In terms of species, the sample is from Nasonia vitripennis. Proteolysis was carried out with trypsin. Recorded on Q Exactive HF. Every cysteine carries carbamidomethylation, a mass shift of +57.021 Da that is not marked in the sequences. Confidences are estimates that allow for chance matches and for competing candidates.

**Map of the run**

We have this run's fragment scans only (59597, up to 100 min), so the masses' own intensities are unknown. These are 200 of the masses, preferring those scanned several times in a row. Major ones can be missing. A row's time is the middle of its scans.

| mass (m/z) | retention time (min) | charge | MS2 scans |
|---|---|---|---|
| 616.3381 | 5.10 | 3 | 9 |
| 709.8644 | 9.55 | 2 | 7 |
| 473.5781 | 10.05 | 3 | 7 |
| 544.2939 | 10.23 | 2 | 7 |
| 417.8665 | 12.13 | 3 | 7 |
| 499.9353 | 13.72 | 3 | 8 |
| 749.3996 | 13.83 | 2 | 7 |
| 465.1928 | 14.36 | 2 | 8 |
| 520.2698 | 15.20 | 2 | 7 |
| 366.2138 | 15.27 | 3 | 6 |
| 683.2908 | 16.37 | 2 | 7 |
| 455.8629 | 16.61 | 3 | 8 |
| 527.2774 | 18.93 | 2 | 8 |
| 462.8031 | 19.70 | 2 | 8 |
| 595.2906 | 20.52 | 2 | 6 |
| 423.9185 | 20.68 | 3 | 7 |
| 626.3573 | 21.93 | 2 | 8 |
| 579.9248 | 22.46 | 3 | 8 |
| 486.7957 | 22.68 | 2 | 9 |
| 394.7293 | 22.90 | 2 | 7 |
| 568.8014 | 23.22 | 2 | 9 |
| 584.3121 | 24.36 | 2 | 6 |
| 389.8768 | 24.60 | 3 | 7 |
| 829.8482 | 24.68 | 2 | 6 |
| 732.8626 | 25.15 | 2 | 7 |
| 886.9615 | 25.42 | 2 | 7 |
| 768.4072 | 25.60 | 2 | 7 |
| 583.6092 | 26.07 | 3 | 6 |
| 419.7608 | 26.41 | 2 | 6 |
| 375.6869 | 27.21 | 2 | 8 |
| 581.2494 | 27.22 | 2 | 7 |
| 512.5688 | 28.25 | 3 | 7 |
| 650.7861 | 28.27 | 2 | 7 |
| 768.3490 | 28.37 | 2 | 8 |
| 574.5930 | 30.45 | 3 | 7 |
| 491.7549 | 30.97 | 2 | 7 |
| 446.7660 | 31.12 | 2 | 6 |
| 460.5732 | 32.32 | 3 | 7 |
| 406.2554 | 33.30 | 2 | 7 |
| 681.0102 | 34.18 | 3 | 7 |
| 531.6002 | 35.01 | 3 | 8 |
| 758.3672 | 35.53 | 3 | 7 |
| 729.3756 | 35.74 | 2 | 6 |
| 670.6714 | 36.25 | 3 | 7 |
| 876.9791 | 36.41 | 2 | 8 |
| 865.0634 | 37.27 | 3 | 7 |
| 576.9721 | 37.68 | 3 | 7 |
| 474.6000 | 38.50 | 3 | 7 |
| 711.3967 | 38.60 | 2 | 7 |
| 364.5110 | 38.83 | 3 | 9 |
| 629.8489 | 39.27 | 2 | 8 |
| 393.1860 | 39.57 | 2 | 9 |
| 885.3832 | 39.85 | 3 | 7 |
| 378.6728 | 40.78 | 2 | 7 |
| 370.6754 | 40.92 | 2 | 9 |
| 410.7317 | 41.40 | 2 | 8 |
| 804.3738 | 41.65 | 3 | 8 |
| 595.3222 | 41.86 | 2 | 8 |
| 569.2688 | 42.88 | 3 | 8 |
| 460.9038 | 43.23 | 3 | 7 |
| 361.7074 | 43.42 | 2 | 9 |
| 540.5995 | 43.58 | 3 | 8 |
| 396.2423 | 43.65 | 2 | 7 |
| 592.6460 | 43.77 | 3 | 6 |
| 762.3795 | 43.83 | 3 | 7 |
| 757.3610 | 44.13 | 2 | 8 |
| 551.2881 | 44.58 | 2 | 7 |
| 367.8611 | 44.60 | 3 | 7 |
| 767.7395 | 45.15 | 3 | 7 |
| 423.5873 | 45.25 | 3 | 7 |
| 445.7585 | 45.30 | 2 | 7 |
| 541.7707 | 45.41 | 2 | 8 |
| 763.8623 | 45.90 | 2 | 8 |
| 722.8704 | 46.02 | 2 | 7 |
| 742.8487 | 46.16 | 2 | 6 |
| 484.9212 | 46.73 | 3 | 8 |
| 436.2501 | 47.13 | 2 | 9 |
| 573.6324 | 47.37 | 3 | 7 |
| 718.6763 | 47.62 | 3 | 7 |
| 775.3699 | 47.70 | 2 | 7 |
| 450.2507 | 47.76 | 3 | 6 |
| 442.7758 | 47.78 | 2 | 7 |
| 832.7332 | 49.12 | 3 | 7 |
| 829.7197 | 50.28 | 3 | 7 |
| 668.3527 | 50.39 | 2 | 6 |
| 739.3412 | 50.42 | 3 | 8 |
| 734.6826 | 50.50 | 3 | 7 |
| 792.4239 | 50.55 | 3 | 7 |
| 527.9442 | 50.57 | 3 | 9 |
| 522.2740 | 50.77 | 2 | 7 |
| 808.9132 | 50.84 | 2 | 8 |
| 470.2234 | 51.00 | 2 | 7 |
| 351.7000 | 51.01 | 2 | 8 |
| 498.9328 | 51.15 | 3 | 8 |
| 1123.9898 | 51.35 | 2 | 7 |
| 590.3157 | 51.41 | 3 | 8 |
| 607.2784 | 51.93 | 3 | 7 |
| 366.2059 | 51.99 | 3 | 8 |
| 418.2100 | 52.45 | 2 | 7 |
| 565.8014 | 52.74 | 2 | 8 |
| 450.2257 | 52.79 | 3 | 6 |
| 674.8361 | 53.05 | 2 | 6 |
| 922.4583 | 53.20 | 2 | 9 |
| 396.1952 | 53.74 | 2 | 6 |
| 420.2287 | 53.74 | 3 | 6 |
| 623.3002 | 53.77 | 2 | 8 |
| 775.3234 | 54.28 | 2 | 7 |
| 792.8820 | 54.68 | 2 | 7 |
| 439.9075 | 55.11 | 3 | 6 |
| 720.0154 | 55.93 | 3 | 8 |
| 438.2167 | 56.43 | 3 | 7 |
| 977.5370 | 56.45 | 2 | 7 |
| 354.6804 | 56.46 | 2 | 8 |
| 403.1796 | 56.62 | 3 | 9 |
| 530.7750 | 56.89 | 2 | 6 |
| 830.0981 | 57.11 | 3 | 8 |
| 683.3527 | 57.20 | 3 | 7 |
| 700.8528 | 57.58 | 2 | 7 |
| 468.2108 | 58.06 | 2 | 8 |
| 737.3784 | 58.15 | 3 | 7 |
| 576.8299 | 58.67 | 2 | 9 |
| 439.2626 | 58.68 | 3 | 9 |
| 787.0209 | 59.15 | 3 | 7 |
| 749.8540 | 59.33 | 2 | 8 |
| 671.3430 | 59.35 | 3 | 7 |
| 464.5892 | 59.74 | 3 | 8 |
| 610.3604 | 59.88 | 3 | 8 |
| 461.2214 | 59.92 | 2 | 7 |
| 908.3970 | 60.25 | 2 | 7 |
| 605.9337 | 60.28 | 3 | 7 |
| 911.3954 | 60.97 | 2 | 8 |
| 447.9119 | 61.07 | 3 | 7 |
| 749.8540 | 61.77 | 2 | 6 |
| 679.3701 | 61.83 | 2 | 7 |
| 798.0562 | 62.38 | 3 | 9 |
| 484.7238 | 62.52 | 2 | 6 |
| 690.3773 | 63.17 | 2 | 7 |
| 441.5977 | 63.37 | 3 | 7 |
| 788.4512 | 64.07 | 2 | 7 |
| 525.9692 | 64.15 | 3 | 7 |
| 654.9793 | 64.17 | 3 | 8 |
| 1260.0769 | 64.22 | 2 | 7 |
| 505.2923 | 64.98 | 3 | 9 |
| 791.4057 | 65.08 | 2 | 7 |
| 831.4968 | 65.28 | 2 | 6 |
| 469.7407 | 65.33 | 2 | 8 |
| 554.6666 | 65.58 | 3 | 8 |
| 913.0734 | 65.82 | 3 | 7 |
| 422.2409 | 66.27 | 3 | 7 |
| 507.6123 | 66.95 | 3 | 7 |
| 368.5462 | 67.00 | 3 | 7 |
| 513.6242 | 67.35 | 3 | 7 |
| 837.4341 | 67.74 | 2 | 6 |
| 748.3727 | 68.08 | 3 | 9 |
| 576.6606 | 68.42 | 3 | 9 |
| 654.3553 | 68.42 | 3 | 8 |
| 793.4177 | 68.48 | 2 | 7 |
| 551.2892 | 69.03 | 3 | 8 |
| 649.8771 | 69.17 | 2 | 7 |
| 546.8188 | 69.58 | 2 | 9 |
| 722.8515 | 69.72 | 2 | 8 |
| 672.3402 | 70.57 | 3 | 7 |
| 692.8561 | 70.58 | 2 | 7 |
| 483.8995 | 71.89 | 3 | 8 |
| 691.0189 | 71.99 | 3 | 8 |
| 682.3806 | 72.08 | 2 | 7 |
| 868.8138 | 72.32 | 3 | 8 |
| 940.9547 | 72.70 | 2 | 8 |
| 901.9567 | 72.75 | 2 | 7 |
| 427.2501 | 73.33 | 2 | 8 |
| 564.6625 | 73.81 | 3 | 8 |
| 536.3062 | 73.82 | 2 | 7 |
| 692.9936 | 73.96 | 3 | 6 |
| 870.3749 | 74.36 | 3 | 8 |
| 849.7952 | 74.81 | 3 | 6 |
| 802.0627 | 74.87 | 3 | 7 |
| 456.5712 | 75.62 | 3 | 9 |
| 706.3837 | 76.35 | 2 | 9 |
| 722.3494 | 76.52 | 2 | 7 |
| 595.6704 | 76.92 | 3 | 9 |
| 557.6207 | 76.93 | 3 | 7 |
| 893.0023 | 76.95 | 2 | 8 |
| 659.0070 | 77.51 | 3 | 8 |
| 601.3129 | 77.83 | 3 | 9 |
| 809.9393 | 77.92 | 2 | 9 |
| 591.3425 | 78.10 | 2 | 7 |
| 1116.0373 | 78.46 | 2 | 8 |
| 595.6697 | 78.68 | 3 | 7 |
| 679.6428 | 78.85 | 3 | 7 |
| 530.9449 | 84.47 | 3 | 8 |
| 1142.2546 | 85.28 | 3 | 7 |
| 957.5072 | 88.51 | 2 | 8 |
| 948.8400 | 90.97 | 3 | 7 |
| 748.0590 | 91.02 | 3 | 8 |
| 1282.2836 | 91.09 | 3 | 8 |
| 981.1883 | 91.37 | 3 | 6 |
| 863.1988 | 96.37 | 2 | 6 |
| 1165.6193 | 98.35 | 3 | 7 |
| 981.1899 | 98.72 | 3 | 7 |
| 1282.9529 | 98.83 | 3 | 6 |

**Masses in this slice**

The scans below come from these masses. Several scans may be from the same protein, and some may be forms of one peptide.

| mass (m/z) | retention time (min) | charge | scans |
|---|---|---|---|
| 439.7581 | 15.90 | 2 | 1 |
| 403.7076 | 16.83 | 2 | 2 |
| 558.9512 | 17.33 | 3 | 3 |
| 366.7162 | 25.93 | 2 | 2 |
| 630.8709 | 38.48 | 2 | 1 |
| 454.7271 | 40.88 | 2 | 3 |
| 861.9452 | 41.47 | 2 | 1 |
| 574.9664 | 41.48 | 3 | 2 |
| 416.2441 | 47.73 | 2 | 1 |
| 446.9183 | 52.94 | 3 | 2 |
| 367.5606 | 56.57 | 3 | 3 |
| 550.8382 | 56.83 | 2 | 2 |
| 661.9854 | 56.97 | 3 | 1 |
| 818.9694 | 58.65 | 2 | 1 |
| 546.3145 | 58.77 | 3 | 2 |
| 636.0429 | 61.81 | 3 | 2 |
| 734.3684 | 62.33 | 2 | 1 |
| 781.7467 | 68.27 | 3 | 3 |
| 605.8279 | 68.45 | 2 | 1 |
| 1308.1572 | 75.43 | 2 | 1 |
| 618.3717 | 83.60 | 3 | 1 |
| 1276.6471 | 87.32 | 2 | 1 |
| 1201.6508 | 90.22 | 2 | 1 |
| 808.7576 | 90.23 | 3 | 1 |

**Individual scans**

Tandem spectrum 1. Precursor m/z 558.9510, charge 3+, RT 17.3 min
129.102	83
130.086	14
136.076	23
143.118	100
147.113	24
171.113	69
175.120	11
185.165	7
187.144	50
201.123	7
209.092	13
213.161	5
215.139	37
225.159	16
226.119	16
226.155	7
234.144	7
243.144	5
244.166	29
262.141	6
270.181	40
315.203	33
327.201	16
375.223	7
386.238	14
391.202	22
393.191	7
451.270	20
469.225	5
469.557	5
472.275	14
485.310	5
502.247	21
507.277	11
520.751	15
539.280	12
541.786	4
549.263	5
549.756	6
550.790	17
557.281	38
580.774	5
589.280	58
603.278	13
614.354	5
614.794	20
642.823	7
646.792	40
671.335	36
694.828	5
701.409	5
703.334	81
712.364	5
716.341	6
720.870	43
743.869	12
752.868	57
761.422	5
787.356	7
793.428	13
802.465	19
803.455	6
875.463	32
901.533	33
Peak assignments: 129.10 y1-H2O, 130.09 y1-NH3, 143.12 a2, 147.11 y1, 171.11 b2, 185.17 internal LV-CO, 213.16 internal LV, 226.16 y2-H2O, 244.17 y2, 270.18 b3, 327.20 y3-CH4SO, 391.20 y3, 469.23 y12+++, 469.56 y12+++ isotope, 502.25 y13+++, 520.75 y9++, 539.28 y5-CH4SO, 557.28 y10-CH4SO++, 580.77 y10-NH3++, 589.28 y10++, 603.28 y5, 614.79 y11-CH4SO++, 642.82 b12++, 646.79 y11++, 671.34 y12-CH4SO++, 694.83 y12-NH3++, 703.33 y12++, 716.34 b13++, 720.87 y13-CH4SO++, 743.87 y13-H2O++, 752.87 y13++
Sequence: GLVLDHGSRHPDM[+15.9949]PK
ID confidence: 99%
Lower-ranked matches: none
Source protein: T-complex protein 1 subunit zeta (100116924, A0A7M7G7V0)

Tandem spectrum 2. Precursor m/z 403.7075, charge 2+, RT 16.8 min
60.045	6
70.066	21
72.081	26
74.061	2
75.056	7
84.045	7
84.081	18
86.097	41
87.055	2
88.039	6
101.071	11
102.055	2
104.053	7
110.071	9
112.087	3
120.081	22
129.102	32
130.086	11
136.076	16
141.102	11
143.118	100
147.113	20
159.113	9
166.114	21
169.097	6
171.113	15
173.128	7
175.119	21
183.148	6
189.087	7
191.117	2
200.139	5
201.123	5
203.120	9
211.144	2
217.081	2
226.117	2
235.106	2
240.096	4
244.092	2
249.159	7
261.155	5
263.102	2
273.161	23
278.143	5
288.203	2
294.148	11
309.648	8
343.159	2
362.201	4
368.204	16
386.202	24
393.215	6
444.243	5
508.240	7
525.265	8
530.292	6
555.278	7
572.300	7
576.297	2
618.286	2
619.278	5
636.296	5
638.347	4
Peak assignments: 72.08 imm. V, 84.05 imm. Q-NH3, 84.08 imm. K-NH3, 86.10 imm. L/I, 88.04 imm. D, 101.07 imm. Q, 104.05 imm. M, 129.10 y1-H2O, 130.09 y1-NH3, 143.12 a2, 147.11 y1, 171.11 b2, 294.15 y2, 309.65 y5-H2O++, 343.16 internal QDV, 393.22 y3, 444.24 y4-CH4SO, 508.24 y4, 572.30 y5-CH4SO, 618.29 y5-H2O, 619.28 y5-NH3, 636.30 y5
Sequence: GIQDVM[+15.9949]K
ID confidence: 99%
Lower-ranked matches: none
Source protein: T-complex protein 1 subunit zeta (100116924, A0A7M7G7V0)

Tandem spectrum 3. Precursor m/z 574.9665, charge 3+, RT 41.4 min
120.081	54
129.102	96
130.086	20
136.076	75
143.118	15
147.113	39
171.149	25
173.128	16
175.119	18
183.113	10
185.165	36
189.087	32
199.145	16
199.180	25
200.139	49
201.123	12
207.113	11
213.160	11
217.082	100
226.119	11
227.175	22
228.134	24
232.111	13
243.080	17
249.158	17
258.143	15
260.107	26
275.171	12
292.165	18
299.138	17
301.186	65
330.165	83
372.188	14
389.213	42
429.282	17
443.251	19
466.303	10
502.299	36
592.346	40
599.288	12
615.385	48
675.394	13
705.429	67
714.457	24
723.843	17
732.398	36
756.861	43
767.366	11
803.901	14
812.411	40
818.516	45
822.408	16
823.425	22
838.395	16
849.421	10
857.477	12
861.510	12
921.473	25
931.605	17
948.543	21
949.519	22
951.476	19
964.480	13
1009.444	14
Peak assignments: 120.08 imm. F, 129.10 y1-H2O, 130.09 y1-NH3, 147.11 y1, 232.11 a2, 258.14 y2-NH3, 260.11 b2, 275.17 y2, 372.19 y3-NH3, 389.21 y3, 502.30 y4, 615.39 y5, 714.46 y6, 732.40 y13++, 803.90 y14-NH3++, 812.41 y14++, 861.51 y7, 948.54 y8, 1009.44 b9
Sequence: VCNGTDKSFVLINQK
ID confidence: 99%
Lower-ranked matches: none
Source protein: T-complex protein 1 subunit zeta (100116924, A0A7M7G7V0)
Another precursor seems to contribute: SELLLYKPGK (2+), giving 217.08 b2, 301.19 y3, 330.17 b3, 429.28 y4, 443.25 b4, 592.35 y5, 705.43 y6, 818.52 y7

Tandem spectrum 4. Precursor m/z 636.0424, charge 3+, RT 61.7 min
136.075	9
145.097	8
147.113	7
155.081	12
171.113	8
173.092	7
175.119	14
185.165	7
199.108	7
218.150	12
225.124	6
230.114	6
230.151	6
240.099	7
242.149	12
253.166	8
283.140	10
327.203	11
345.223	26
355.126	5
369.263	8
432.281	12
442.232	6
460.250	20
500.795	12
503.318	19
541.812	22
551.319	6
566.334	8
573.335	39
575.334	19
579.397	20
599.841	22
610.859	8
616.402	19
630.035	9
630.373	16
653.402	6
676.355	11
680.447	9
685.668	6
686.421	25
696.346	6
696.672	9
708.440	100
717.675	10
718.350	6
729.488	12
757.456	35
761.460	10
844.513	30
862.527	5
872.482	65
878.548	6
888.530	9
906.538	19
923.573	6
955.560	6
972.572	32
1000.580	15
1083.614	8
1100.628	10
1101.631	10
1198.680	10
Peak assignments: 171.11 internal VA, 175.12 y1, 199.11 internal PT, 230.15 internal TK, 253.17 b2-NH3, 327.20 internal PTK, 345.22 y3, 369.26 b3, 442.23 internal PTKD, 460.25 y4, 500.80 y9++, 551.32 y10++, 566.33 b10-H2O++, 573.34 y5, 575.33 b10++, 579.40 b5, 599.84 y11++, 610.86 b11++, 630.04 precursor-H2O+++, 630.37 precursor-NH3+++, 680.45 a6, 686.42 y6, 708.44 b6, 757.46 y7, 872.48 y8, 878.55 a8, 888.53 b8-H2O, 906.54 b8, 1000.58 y9, 1083.61 y10-H2O, 1101.63 y10, 1198.68 y11
Sequence: IRVPIEPTKDALLDVAR
ID confidence: 99%
Lower-ranked matches: none
Source protein: T-complex protein 1 subunit zeta (100116924, A0A7M7G7V0)
Another precursor seems to contribute: ATQQDLLATIAK (2+), giving 147.11 y1, 173.09 b2, 218.15 y2, 432.28 y4, 503.32 y5, 616.40 y6, 729.49 y7, 844.51 y8, 972.57 y9, 1100.63 y10

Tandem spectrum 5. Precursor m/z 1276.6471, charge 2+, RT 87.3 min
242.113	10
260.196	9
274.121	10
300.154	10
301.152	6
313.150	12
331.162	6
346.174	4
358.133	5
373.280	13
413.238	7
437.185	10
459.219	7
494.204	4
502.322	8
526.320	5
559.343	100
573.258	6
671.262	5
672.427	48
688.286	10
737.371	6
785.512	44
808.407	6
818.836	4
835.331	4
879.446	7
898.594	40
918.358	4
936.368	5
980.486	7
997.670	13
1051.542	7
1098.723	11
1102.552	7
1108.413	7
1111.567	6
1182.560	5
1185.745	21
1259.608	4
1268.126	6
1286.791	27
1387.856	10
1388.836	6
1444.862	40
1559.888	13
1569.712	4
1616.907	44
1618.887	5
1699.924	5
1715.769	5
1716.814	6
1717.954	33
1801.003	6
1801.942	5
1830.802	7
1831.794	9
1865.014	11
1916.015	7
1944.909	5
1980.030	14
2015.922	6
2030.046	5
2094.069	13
Peak assignments: 242.11 b3-H2O, 260.20 y2, 300.15 internal IGE, 301.15 internal TAQ, 313.15 b4-H2O, 331.16 b4, 358.13 internal QND, 373.28 y3, 413.24 internal LIGE, 459.22 b5, 502.32 y4, 559.34 y5, 573.26 b6, 671.26 b7-NH3, 672.43 y6, 688.29 b7, 785.51 y7, 835.33 b8, 898.59 y8, 918.36 b9-H2O, 936.37 b9, 997.67 y9, 1098.72 y10, 1102.55 y21-H2O++, 1108.41 b11, 1111.57 y21++, 1185.75 y11, 1268.13 precursor-NH3++, 1286.79 y12, 1387.86 y13, 1444.86 y14, 1559.89 y15, 1616.91 y16, 1699.92 y17-H2O, 1717.95 y17, 1801.00 y18-CH4SO, 1865.01 y18, 1916.02 y19-CH4SO, 1980.03 y19, 2094.07 y20
Sequence: ASTAQNDM[+15.9949]TGDGTTSTVLLIGELLK
ID confidence: 99%
Lower-ranked matches: none
Source protein: T-complex protein 1 subunit zeta (100116924, A0A7M7G7V0)

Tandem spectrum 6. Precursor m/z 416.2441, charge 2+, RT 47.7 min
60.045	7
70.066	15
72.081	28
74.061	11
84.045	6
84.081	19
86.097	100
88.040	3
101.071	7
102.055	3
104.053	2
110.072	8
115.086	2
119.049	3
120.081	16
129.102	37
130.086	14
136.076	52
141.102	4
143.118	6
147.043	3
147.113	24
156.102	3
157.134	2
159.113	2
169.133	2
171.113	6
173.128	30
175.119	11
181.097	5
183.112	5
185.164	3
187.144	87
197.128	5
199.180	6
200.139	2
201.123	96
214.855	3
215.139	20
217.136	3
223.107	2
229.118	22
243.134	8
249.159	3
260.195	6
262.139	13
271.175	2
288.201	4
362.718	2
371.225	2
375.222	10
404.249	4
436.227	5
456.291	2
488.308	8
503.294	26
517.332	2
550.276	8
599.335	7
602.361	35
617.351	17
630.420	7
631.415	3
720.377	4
Peak assignments: 74.06 a1, 84.05 imm. E-H2O, 84.08 imm. K-NH3, 86.10 imm. L/I, 88.04 imm. D, 102.06 imm. E, 129.10 y1-H2O, 130.09 y1-NH3, 147.11 y1, 187.14 a2, 197.13 b2-H2O, 215.14 b2, 262.14 y2, 375.22 y3, 488.31 y4, 599.34 y5-H2O, 617.35 y5
Sequence: TLELLDK
ID confidence: 99%
Lower-ranked matches: none
Source protein: T-complex protein 1 subunit zeta (100116924, A0A7M7G7V0)

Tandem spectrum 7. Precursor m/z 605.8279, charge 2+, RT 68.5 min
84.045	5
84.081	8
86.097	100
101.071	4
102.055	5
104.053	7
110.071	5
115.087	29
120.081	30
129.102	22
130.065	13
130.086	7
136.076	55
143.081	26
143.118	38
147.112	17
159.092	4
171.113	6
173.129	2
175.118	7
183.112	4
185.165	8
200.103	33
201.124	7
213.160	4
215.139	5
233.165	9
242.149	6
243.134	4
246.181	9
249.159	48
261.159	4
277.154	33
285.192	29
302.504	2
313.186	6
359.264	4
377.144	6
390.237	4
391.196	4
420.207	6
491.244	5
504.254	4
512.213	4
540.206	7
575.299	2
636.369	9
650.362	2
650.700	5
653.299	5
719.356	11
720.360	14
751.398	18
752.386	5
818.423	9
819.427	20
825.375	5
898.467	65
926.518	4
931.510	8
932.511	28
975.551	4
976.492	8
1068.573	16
Peak assignments: 84.08 imm. K-NH3, 86.10 imm. L/I, 115.09 a2, 120.08 imm. F, 129.10 y1-H2O, 130.09 y1-NH3, 136.08 imm. Y, 143.08 b2, 143.12 internal GI-CO, 147.11 y1, 171.11 internal GI, 185.17 internal IV-CO, 200.10 b3, 213.16 internal IV, 233.17 internal IF-CO, 242.15 internal AGI, 246.18 y2, 249.16 internal YI-CO, 261.16 internal IF, 277.15 internal YI, 285.19 a4, 313.19 b4, 359.26 y3, 377.14 internal FDN, 391.20 internal NYI, 540.21 internal FDNY, 636.37 y5, 751.40 y6, 898.47 y7, 1068.57 y9
Sequence: AAGIFDNYIVK
ID confidence: 99%
Lower-ranked matches: none
Source protein: T-complex protein 1 subunit zeta (100116924, A0A7M7G7V0)

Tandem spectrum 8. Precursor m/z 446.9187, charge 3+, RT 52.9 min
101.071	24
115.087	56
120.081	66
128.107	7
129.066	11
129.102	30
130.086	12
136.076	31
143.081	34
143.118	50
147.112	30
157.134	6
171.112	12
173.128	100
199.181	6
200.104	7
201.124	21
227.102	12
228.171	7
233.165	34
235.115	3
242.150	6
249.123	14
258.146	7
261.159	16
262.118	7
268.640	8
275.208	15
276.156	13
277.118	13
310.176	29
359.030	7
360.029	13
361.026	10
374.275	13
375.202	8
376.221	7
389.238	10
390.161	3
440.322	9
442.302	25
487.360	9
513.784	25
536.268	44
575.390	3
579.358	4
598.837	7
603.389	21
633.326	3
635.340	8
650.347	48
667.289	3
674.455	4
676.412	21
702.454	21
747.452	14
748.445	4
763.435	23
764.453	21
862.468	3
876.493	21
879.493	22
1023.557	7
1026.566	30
Relative to scan 7, the neutral mass is about 128.09 Da heavier. Recurring here: scan 7's b2, b3 and y1. Shifted by that mass: that scan's y2 to 374.28 (y3 here), y3 to 487.36 (y4 here), y6 to 879.49 (y7 here), y7 to 1026.57 (y8 here).
Peak assignments: 115.09 a2, 120.08 imm. F, 129.10 y1-H2O, 130.09 y1-NH3, 136.08 imm. Y, 143.08 b2, 147.11 y1, 200.10 b3, 242.15 internal AGI, 275.21 y2, 374.28 y3, 376.22 internal YIV, 487.36 y4, 513.78 y8++, 598.84 y10++, 862.47 y7-NH3, 879.49 y7, 1026.57 y8
Sequence: AAGIFDNYIVKK
ID confidence: 99%
Lower-ranked matches: none
Source protein: T-complex protein 1 subunit zeta (100116924, A0A7M7G7V0)
Another precursor seems to contribute: SIIFEAPHPVVK (3+), giving 201.12 b2, 442.30 y4, 579.36 y5, 676.41 y6, 747.45 y7, 876.49 y8, 1023.56 y9

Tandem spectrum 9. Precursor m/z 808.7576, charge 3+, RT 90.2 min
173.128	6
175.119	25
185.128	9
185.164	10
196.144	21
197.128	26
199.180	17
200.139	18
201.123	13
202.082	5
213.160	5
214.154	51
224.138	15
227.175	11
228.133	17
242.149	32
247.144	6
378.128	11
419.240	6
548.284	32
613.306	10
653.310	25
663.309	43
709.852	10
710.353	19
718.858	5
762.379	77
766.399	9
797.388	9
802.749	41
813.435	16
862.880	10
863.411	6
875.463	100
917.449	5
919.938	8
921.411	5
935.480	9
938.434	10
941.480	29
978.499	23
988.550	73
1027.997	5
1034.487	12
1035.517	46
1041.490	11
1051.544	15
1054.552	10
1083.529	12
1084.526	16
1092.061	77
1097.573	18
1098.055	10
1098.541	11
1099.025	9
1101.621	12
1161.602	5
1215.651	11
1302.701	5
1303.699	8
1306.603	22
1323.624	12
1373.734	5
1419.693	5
Peak assignments: none
Sequence: not identified

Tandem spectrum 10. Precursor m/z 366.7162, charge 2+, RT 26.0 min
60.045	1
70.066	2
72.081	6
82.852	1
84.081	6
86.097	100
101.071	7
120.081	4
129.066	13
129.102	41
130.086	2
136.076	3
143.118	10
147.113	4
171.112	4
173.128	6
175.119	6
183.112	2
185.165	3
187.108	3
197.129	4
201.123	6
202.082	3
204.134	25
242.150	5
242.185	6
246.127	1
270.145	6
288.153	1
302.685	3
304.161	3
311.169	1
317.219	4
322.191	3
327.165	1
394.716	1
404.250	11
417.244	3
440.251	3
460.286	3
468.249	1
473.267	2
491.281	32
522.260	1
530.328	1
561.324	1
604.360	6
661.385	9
Peak assignments: 60.05 imm. S, 84.08 imm. K-NH3, 86.10 imm. L/I, 101.07 a2, 129.07 b2, 143.12 internal GL-CO, 171.11 internal GL, 173.13 internal LS-CO, 183.11 internal LS-H2O, 187.11 y2-NH3, 201.12 internal LS, 204.13 y2, 242.15 b3, 242.19 internal LK, 270.15 internal LSS-H2O, 288.15 internal LSS, 302.69 y6++, 311.17 b4-H2O, 317.22 y3, 322.19 y7-H2O++, 404.25 y4, 473.27 y5-H2O, 491.28 y5, 604.36 y6, 661.39 y7
Sequence: AGLSSLKG
ID confidence: 99%
Lower-ranked matches: none
Source protein: T-complex protein 1 subunit zeta (100116924, A0A7M7G7V0)

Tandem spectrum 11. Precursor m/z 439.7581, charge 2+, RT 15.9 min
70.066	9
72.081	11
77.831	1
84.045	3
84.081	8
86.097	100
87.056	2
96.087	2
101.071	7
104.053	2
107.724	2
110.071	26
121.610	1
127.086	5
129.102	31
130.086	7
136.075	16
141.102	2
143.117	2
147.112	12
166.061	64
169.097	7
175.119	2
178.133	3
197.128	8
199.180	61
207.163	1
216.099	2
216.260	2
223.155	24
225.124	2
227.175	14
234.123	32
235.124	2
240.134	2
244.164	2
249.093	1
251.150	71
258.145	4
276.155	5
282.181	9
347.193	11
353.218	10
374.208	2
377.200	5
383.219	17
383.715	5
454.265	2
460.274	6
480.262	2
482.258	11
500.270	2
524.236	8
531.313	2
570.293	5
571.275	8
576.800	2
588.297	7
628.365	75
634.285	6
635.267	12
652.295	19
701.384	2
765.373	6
Peak assignments: 70.07 imm. P, 84.05 imm. E-H2O, 84.08 imm. K-NH3, 86.10 imm. L/I, 110.07 imm. H, 129.10 y1-H2O, 130.09 y1-NH3, 141.10 internal PA-CO, 147.11 y1, 169.10 internal PA, 223.16 a2, 251.15 b2, 258.15 y2-H2O, 276.16 y2, 282.18 internal PAL, 347.19 y3, 353.22 internal PALA, 374.21 y7-H2O++, 383.22 y7++, 460.27 y4, 482.26 internal PALAE, 531.31 y5, 628.37 y6
Sequence: IHPALAEK
ID confidence: 99%
Lower-ranked matches: none
Source protein: T-complex protein 1 subunit zeta (100116924, A0A7M7G7V0)

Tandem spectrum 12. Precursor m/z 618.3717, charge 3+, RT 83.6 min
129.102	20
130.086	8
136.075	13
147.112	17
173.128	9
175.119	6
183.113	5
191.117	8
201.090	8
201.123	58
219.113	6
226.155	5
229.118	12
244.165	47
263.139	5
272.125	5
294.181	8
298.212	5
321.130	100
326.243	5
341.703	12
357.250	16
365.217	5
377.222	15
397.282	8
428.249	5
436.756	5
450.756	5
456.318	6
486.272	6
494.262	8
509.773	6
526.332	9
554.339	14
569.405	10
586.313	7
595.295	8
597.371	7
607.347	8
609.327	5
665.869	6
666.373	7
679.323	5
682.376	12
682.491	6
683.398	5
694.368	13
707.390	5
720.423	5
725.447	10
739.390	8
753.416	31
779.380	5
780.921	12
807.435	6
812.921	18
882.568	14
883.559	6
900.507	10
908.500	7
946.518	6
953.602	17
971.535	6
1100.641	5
Peak assignments: 129.10 y1-H2O, 130.09 y1-NH3, 147.11 y1, 191.12 b3-NH3++, 226.16 y2-H2O, 244.17 y2, 272.13 internal AEA, 298.21 internal ALL, 326.24 internal LLV, 341.70 b6++, 357.25 y3, 377.22 b7++, 397.28 internal ALLV, 450.76 b8++, 456.32 y4, 486.27 b9++, 554.34 b5, 569.41 y5, 586.31 b11++, 682.49 y6, 882.57 y8, 900.51 b8, 953.60 y9, 971.54 b9
Sequence: QRLGVQAFAEALLVIPK
ID confidence: 99%
Lower-ranked matches: none
Source protein: T-complex protein 1 subunit zeta (100116924, A0A7M7G7V0)
Another precursor seems to contribute: DLFM[+15.9949]LRDPELIEAFK (3+), giving 229.12 b2, 294.18 y2, 365.22 y3, 494.26 y4, 607.35 y5, 720.42 y6, 946.52 y8

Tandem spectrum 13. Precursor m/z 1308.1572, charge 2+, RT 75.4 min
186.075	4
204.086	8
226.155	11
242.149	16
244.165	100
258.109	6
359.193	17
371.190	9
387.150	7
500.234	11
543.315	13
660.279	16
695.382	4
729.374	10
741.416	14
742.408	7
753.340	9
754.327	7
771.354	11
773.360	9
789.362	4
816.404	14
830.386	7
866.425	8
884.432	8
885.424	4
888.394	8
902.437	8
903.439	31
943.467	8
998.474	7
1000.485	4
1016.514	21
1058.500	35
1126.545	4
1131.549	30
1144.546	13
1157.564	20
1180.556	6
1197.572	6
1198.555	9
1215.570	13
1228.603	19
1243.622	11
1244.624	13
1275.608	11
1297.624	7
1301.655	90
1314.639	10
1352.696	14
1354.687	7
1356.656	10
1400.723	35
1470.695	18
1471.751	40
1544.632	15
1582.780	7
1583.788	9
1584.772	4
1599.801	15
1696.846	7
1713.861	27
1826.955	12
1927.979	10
Peak assignments: 226.16 y2-H2O, 242.15 b2, 244.17 y2, 258.11 internal QE, 359.19 y3, 371.19 b3, 387.15 internal QEE, 500.23 b4, 543.32 y5, 729.37 y7, 771.35 b7-H2O, 789.36 b7, 816.40 y8, 884.43 b8-H2O, 885.42 b8-NH3, 902.44 b8, 903.44 y9, 998.47 b9-H2O, 1016.51 y10, 1126.55 b10-H2O, 1131.55 y11, 1144.55 b10, 1197.57 b11-H2O, 1198.56 b11-NH3, 1215.57 b11, 1244.62 y12, 1297.62 b12-NH3, 1301.66 y13, 1314.64 b12, 1400.72 y14, 1471.75 y15, 1582.78 b15-NH3, 1583.79 b15-NH3 isotope, 1599.80 b15, 1696.85 y17-NH3, 1713.86 y17, 1826.96 y18, 1927.98 y19
Sequence: LQEESTTLNQAVGLDISSGEAIDPK
ID confidence: 99%
Lower-ranked matches: none
Source protein: T-complex protein 1 subunit zeta (100116924, A0A7M7G7V0)

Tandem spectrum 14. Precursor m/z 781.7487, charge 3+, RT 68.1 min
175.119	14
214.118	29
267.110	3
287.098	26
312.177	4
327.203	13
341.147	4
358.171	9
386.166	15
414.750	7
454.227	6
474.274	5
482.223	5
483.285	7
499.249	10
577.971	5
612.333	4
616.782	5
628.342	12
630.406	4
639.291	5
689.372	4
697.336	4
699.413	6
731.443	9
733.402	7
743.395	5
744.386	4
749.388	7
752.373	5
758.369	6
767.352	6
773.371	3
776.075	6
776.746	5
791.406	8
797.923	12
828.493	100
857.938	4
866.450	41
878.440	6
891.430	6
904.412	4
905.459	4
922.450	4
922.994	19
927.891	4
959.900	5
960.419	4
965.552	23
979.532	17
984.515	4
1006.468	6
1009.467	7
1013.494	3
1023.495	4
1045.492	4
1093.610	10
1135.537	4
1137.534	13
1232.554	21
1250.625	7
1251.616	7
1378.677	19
Peak assignments: 175.12 y1, 267.11 internal HE, 287.10 b3, 358.17 a4, 386.17 b4, 414.75 y8++, 474.27 y9-H2O++, 482.22 b5-NH3, 483.29 y9++, 499.25 b5, 612.33 b6, 731.44 y7, 733.40 y13++, 749.39 b7, 758.37 b13++, 776.08 precursor-NH3+++, 797.92 y14++, 828.49 y8, 857.94 y15-NH3++, 866.45 y15++, 878.44 b8, 922.99 y16++, 965.55 y9, 979.53 y17++, 1009.47 b9, 1093.61 y10, 1137.53 b10, 1250.63 b11, 1378.68 b12
Sequence: DGNVLLHEMQIQHPTASLIAR
ID confidence: 99%
Lower-ranked matches: none
Source protein: T-complex protein 1 subunit zeta (100116924, A0A7M7G7V0)
Another precursor seems to contribute: VNIVFNYDM[+15.9949]PEDSDTYLHR (3+), giving 214.12 b2, 312.18 y2, 327.20 b3, 689.37 y5, 891.43 y7, 1232.55 y10

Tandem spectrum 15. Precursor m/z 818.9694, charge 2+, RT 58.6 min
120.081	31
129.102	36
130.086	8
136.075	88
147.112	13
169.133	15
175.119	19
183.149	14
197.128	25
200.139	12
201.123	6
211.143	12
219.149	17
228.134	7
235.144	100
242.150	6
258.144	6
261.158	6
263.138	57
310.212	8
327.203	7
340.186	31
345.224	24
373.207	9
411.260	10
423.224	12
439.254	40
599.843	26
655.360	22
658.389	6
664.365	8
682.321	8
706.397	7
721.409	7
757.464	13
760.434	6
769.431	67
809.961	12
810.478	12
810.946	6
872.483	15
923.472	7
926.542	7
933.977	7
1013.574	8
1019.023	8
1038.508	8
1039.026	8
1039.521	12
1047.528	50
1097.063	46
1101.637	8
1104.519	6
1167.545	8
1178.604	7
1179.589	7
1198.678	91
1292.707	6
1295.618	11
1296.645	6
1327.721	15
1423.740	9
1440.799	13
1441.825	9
Relative to scan 4, this peptide measures about 269.18 Da lighter. Recurring here: scan 4's y1, y3, y8, y11 and y11++. Moved by the same mass: that scan's b5 to 310.21 (b3 here), b6 to 439.25 (b4 here).
Peak assignments: 169.13 a2, 175.12 y1, 197.13 b2, 310.21 b3, 327.20 internal PTK, 340.19 internal PIE, 345.22 y3, 411.26 a4, 439.25 b4, 599.84 y11++, 655.36 y12-H2O++, 664.37 y12++, 760.43 y14-H2O++, 769.43 y14++, 809.96 precursor-H2O++, 872.48 y8, 1198.68 y11, 1292.71 b12, 1327.72 y12, 1440.80 y13
Sequence: VPIEPTKDALLDVAR
ID confidence: 99%
Lower-ranked matches: none
Source protein: T-complex protein 1 subunit zeta (100116924, A0A7M7G7V0)

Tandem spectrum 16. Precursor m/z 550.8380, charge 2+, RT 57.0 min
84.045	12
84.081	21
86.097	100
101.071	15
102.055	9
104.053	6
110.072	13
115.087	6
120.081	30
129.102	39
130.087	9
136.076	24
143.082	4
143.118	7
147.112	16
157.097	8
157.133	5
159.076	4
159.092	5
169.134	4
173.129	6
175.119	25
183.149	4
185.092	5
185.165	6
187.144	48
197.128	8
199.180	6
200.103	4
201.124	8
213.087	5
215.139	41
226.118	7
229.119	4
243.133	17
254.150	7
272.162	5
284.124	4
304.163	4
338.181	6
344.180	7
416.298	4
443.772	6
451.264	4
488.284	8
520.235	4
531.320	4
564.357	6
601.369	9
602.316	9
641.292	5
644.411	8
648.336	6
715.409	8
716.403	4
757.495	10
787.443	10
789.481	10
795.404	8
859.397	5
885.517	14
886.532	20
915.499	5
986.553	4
Against scan 6, the neutral mass is about 269.19 Da heavier. Shared peaks include that scan's b2. Shifted by that mass: that scan's y1 to 416.30 (y3 here), y2 to 531.32 (y4 here), y3 to 644.41 (y5 here), y4 to 757.50 (y6 here), y5 to 886.53 (y7 here).
Peak assignments: 84.05 imm. E-H2O, 84.08 imm. K-NH3, 86.10 imm. L/I, 102.06 imm. E, 175.12 y1, 187.14 a2, 197.13 b2-H2O, 215.14 b2, 344.18 b3, 416.30 y3, 443.77 y7++, 531.32 y4, 644.41 y5, 757.50 y6, 886.53 y7
Sequence: TLELLDKIR
ID confidence: 99%
Lower-ranked matches: none
Source protein: T-complex protein 1 subunit zeta (100116924, A0A7M7G7V0)

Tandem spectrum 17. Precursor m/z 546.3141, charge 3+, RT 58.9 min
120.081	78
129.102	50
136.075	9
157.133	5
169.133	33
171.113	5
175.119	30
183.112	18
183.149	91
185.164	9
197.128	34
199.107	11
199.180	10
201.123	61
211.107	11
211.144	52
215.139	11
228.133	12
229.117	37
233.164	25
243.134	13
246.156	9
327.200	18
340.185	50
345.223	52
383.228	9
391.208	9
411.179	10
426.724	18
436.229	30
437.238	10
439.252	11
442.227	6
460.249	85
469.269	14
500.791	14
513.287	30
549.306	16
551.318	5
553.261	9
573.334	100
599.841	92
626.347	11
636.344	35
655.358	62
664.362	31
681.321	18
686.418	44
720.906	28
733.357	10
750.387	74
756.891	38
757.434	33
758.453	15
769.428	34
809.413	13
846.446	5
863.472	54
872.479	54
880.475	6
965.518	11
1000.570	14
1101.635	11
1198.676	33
Same neutral mass as scan 15, in a different charge state and at about the same time. The peaks in common include that scan's b4, y1, y3, y8, y11, y11++, y12++ and y14++.
Peak assignments: 169.13 a2, 171.11 internal VA, 175.12 y1, 183.15 internal PI-CO, 197.13 b2, 199.11 internal PT, 201.12 internal LD-CO, 211.14 internal PI, 215.14 internal IE-CO, 229.12 internal LD, 243.13 internal IE, 246.16 y2, 327.20 internal PTK, 340.19 internal PIE, 345.22 y3, 383.23 b7++, 437.24 internal PIEP, 439.25 b4, 442.23 internal PTKD, 460.25 y4, 500.79 y9++, 513.29 y14+++, 551.32 y10++, 573.33 y5, 599.84 y11++, 626.35 internal PTKDAL, 655.36 y12-H2O++, 664.36 y12++, 686.42 y6, 720.91 y13++, 769.43 y14++, 872.48 y8, 880.48 b8, 1000.57 y9, 1198.68 y11
Sequence: VPIEPTKDALLDVAR
ID confidence: 99%
Lower-ranked matches: none
Source protein: T-complex protein 1 subunit zeta (100116924, A0A7M7G7V0)

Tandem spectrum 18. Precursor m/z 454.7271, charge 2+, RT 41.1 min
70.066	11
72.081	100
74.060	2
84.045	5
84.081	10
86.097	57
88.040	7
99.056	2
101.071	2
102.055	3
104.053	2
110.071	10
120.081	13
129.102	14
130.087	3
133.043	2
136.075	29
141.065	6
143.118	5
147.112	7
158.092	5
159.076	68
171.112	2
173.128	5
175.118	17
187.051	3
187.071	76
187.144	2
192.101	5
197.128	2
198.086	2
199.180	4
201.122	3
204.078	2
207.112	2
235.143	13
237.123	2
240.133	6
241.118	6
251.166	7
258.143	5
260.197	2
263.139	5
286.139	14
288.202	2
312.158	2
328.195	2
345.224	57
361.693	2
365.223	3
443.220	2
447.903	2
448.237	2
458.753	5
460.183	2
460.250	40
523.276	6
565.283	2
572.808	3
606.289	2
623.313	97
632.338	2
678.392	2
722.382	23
Peak assignments: 72.08 imm. V, 86.10 imm. L/I, 88.04 a1, 136.08 imm. Y, 143.12 internal AV-CO, 158.09 y1-NH3, 159.08 a2, 171.11 internal AV, 175.12 y1, 187.07 b2, 235.14 internal VY-CO, 258.14 a3, 263.14 internal VY, 286.14 b3, 288.20 y2, 312.16 y5++, 328.20 y3-NH3, 345.22 y3, 361.69 y6++, 443.22 y4-NH3, 460.25 y4, 606.29 y5-NH3, 623.31 y5, 722.38 y6
Sequence: DAVYDGLR
ID confidence: 99%
Lower-ranked matches: none
Source protein: T-complex protein 1 subunit zeta (100116924, A0A7M7G7V0)

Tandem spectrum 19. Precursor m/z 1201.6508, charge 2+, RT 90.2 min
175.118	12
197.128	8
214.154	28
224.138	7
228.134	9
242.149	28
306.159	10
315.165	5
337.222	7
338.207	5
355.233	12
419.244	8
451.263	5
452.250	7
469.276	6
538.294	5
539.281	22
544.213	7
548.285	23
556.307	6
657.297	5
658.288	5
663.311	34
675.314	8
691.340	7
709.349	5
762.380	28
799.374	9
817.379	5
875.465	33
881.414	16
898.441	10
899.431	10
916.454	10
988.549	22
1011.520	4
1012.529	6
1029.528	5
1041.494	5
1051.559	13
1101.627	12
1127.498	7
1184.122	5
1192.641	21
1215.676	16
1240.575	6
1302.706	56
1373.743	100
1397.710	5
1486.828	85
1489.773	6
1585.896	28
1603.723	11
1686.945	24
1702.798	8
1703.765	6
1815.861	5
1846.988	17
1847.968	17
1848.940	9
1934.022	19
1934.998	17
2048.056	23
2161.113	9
Peak assignments: 175.12 y1, 214.15 a2, 224.14 b2-H2O, 228.13 internal IN, 242.15 b2, 306.16 y2, 315.17 internal INS, 337.22 b3-H2O, 338.21 b3-NH3, 355.23 b3, 419.24 y3, 451.26 b4-H2O, 452.25 b4-NH3, 469.28 b4, 538.29 b5-H2O, 539.28 b5-NH3, 548.29 y4, 556.31 b5, 663.31 y5, 762.38 y6, 799.37 b7-H2O, 817.38 b7, 875.47 y7, 898.44 b8-H2O, 899.43 b8-NH3, 916.45 b8, 988.55 y8, 1011.52 b9-H2O, 1029.53 b9, 1101.63 y9, 1192.64 precursor-H2O++, 1215.68 y10, 1302.71 y11, 1373.74 y12, 1397.71 b13-NH3, 1486.83 y13, 1585.90 y14, 1686.95 y15, 1846.99 y16, 2048.06 y18, 2161.11 y19
Sequence: QIINSCTVIASNLLLVDEIMR
ID confidence: 90%
Lower-ranked matches: none
Source protein: T-complex protein 1 subunit zeta (100116924, A0A7M7G7V0)

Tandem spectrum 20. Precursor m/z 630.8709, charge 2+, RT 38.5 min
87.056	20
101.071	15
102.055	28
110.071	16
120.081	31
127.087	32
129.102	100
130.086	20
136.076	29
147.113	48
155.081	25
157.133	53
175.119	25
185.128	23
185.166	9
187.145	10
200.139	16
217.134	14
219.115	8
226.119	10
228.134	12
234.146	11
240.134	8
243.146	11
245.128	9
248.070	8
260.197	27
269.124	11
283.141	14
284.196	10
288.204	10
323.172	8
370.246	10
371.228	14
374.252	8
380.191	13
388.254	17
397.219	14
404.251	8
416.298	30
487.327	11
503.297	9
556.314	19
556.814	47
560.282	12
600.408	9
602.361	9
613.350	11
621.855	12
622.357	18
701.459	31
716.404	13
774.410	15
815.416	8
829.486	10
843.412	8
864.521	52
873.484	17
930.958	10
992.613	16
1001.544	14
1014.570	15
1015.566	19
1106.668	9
Peak assignments: 87.06 imm. N, 101.07 imm. Q, 127.09 a2, 129.10 y1-H2O, 130.09 y1-NH3, 136.08 imm. Y, 147.11 y1, 155.08 b2, 200.14 internal VQ-CO, 228.13 internal VQ, 243.15 internal NK, 260.20 y2, 269.12 b3, 370.25 y3-H2O, 371.23 y3-NH3, 380.19 b4-NH3, 388.25 y3, 397.22 b4, 487.33 y4, 560.28 b5, 600.41 y5, 602.36 y10++, 621.86 precursor-H2O++, 622.36 precursor-NH3++, 701.46 y6, 774.41 b7, 864.52 y7, 873.48 b8, 992.61 y8, 1001.54 b9, 1106.67 y9
Sequence: GPNKYTLVQLK
ID confidence: 99%
Lower-ranked matches: none
Source protein: T-complex protein 1 subunit zeta (100116924, A0A7M7G7V0)
Another precursor seems to contribute: FPGQLNADLRK (2+), giving 245.13 b2, 416.30 y3, 716.40 y6, 829.49 y7, 1014.57 y9

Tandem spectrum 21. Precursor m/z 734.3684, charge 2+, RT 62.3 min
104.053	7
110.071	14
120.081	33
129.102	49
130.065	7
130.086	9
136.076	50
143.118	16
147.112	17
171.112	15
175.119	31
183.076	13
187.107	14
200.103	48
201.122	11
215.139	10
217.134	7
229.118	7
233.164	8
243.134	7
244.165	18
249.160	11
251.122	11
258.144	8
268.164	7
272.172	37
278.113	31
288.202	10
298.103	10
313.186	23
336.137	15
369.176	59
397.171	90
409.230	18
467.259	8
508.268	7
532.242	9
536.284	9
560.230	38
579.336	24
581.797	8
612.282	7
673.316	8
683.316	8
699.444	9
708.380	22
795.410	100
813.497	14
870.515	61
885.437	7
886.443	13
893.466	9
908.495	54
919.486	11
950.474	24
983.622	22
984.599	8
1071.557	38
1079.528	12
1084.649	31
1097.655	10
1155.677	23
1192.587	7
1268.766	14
Peak assignments: 110.07 imm. H, 136.08 imm. Y, 143.12 internal GL-CO, 171.11 internal GL, 175.12 y1, 183.08 b2, 201.12 internal IS, 272.17 y2, 298.10 b3, 369.18 a4, 397.17 b4, 409.23 y3, 532.24 a5, 536.28 y9++, 560.23 b5, 579.34 y5, 673.32 b6, 708.38 y6, 795.41 y7, 908.50 y8, 1071.56 y9
Sequence: [-17.0265]-QADVYISEGLHPR
ID confidence: 99%
Lower-ranked matches: none
Source protein: T-complex protein 1 subunit zeta (100116924, A0A7M7G7V0)

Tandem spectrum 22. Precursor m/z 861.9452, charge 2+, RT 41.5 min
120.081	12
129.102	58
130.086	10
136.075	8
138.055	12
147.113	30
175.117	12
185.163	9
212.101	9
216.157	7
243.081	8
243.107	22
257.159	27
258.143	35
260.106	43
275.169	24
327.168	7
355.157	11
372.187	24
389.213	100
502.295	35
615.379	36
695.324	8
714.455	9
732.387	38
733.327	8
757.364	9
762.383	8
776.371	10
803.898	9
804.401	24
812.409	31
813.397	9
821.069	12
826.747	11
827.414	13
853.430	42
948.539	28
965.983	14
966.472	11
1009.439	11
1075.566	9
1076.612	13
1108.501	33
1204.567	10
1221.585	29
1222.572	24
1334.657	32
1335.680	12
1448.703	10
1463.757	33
Same neutral mass as scan 3, at another charge and at about the same time. Shared peaks include that scan's y2, y3, y4, y5, y6, y8, y13++ and y14++.
Peak assignments: 120.08 imm. F, 129.10 y1-H2O, 130.09 y1-NH3, 147.11 y1, 243.11 internal NQ, 257.16 y2-H2O, 258.14 y2-NH3, 260.11 b2, 275.17 y2, 372.19 y3-NH3, 389.21 y3, 502.30 y4, 615.38 y5, 714.46 y6, 732.39 y13++, 803.90 y14-NH3++, 812.41 y14++, 853.43 precursor-NH3++, 948.54 y8, 1009.44 b9, 1108.50 b10, 1204.57 b11-NH3, 1221.59 b11, 1334.66 b12, 1448.70 b13, 1463.76 y13
Sequence: VCNGTDKSFVLINQK
ID confidence: 99%
Lower-ranked matches: none
Source protein: T-complex protein 1 subunit zeta (100116924, A0A7M7G7V0)

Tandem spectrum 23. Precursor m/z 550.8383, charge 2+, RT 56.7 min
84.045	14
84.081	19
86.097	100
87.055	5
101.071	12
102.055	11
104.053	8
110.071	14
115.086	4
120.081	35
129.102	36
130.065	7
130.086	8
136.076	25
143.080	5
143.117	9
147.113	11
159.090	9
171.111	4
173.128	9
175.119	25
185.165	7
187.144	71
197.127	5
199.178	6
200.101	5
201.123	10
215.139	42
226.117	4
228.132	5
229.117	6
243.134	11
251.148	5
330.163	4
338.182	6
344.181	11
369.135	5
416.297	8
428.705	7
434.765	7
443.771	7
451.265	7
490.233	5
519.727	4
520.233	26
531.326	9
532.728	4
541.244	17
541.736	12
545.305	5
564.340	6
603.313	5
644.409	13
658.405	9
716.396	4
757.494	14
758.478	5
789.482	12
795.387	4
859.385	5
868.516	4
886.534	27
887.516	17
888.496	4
Same precursor as scan 16 and at about the same time. Shared peaks include that scan's b3, y1, y3, y4, y5, y6, y7 and y7++.
Peak assignments: 84.05 imm. E-H2O, 84.08 imm. K-NH3, 86.10 imm. L/I, 102.06 imm. E, 175.12 y1, 187.14 a2, 197.13 b2-H2O, 201.12 internal LD-CO, 215.14 b2, 229.12 internal LD, 243.13 internal LE, 344.18 b3, 416.30 y3, 434.77 y7-H2O++, 443.77 y7++, 531.33 y4, 644.41 y5, 757.49 y6, 868.52 y7-H2O, 886.53 y7
Sequence: TLELLDKIR
ID confidence: 99%
Lower-ranked matches: none
Source protein: T-complex protein 1 subunit zeta (100116924, A0A7M7G7V0)

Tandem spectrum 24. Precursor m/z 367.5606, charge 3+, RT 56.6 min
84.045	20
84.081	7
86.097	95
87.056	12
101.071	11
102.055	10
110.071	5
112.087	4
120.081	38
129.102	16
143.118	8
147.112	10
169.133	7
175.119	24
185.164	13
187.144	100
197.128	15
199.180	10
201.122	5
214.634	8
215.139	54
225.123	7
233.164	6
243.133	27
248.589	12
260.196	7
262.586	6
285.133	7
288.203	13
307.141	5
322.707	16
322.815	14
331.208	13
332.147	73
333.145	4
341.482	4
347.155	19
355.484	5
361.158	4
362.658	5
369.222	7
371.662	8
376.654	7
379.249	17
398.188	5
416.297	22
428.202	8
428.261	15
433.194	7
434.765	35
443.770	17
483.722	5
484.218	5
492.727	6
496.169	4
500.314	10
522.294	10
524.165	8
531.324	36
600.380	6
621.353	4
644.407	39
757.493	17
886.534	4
The same neutral mass as scan 16, at another charge and at about the same time. Shared peaks include scan 16's b2, y1, y3, y4, y5, y6, y7 and y7++.
Peak assignments: 84.05 imm. E-H2O, 84.08 imm. K-NH3, 86.10 imm. L/I, 102.06 imm. E, 112.09 imm. R-NH3, 175.12 y1, 187.14 a2, 197.13 b2-H2O, 215.14 b2, 225.12 internal LE-H2O, 243.13 internal LE, 288.20 y2, 322.71 y5++, 379.25 y6++, 416.30 y3, 434.77 y7-H2O++, 443.77 y7++, 500.31 y8++, 531.32 y4, 644.41 y5, 757.49 y6, 886.53 y7
Sequence: TLELLDKIR
ID confidence: 99%
Lower-ranked matches: none
Source protein: T-complex protein 1 subunit zeta (100116924, A0A7M7G7V0)

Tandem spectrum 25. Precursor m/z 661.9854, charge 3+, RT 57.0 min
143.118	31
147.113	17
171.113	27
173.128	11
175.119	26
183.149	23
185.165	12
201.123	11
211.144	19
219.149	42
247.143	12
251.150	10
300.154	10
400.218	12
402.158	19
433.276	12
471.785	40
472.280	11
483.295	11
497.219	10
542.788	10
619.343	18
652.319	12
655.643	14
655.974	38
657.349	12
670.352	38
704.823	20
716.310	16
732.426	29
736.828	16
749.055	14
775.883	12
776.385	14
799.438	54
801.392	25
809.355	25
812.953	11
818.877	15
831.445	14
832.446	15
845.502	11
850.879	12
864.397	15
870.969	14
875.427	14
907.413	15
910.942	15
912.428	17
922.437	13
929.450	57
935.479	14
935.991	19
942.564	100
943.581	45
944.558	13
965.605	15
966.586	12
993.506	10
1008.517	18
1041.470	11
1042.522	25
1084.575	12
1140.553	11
Peak assignments: 143.12 a2, 171.11 b2, 175.12 y1, 652.32 y5-CH4SO, 704.82 y11-CH4SO++, 716.31 y5, 736.83 y11++, 818.88 y13-CH4SO++, 850.88 y13++, 875.43 y14-CH4SO++, 907.41 y14++, 912.43 y7-CH4SO, 1008.52 b9, 1041.47 y8-CH4SO
Sequence: VAIDLHMVEIM[+15.9949]EM[+15.9949]QHR
ID confidence: 85%
Lower-ranked matches: none
Source protein: T-complex protein 1 subunit zeta (100116924, A0A7M7G7V0)
Another precursor seems to contribute: KQGGLGEMQIPLLADKSAK (3+), giving 147.11 y1, 433.28 y4, 619.34 y6, 670.35 b7, 732.43 y7, 801.39 b8, 929.45 b9, 942.56 y9

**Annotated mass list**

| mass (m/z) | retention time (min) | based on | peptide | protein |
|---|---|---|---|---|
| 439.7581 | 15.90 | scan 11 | IHPALAEK | T-complex protein 1 subunit zeta (A0A7M7G7V0) |
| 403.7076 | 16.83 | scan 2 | GIQDVM[+15.9949]K | T-complex protein 1 subunit zeta (A0A7M7G7V0) |
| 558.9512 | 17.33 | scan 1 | GLVLDHGSRHPDM[+15.9949]PK | T-complex protein 1 subunit zeta (A0A7M7G7V0) |
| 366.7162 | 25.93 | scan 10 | AGLSSLKG | T-complex protein 1 subunit zeta (A0A7M7G7V0) |
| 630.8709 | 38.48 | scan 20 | GPNKYTLVQLK | T-complex protein 1 subunit zeta (A0A7M7G7V0) |
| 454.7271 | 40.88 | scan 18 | DAVYDGLR | T-complex protein 1 subunit zeta (A0A7M7G7V0) |
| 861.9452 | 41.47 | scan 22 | VCNGTDKSFVLINQK | T-complex protein 1 subunit zeta (A0A7M7G7V0) |
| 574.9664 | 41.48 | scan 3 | VCNGTDKSFVLINQK | T-complex protein 1 subunit zeta (A0A7M7G7V0) |
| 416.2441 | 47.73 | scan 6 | TLELLDK | T-complex protein 1 subunit zeta (A0A7M7G7V0) |
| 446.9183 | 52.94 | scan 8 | AAGIFDNYIVKK | T-complex protein 1 subunit zeta (A0A7M7G7V0) |
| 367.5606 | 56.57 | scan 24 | TLELLDKIR | T-complex protein 1 subunit zeta (A0A7M7G7V0) |
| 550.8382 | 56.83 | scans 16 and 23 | TLELLDKIR | T-complex protein 1 subunit zeta (A0A7M7G7V0) |
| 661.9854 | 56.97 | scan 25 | VAIDLHMVEIM[+15.9949]EM[+15.9949]QHR | T-complex protein 1 subunit zeta (A0A7M7G7V0) |
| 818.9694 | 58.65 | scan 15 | VPIEPTKDALLDVAR | T-complex protein 1 subunit zeta (A0A7M7G7V0) |
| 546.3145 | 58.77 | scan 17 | VPIEPTKDALLDVAR | T-complex protein 1 subunit zeta (A0A7M7G7V0) |
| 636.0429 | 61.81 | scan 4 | IRVPIEPTKDALLDVAR | T-complex protein 1 subunit zeta (A0A7M7G7V0) |
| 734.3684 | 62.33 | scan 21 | [-17.0265]-QADVYISEGLHPR | T-complex protein 1 subunit zeta (A0A7M7G7V0) |
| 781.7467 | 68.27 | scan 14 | DGNVLLHEMQIQHPTASLIAR | T-complex protein 1 subunit zeta (A0A7M7G7V0) |
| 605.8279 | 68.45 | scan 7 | AAGIFDNYIVK | T-complex protein 1 subunit zeta (A0A7M7G7V0) |
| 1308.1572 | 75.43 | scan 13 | LQEESTTLNQAVGLDISSGEAIDPK | T-complex protein 1 subunit zeta (A0A7M7G7V0) |
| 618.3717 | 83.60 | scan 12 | QRLGVQAFAEALLVIPK | T-complex protein 1 subunit zeta (A0A7M7G7V0) |
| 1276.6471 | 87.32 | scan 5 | ASTAQNDM[+15.9949]TGDGTTSTVLLIGELLK | T-complex protein 1 subunit zeta (A0A7M7G7V0) |
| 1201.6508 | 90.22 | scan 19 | QIINSCTVIASNLLLVDEIMR | T-complex protein 1 subunit zeta (A0A7M7G7V0) |
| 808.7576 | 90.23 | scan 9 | unknown | - |

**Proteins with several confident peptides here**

- Scans 1, 2, 3, 4, 5, 6, 7, 8, 10, 11, 12, 13, 14, 15, 16, 17, 18, 19, 20, 21, 22, 23, 24 and 25: 20 peptides of T-complex protein 1 subunit zeta (100116924, A0A7M7G7V0). These scans cover residues 29-35, 59-117, 130-153, 160-167, 184-199, 209-223, 281-295, 378-396, 433-449 and 466-531 of its 531 residues.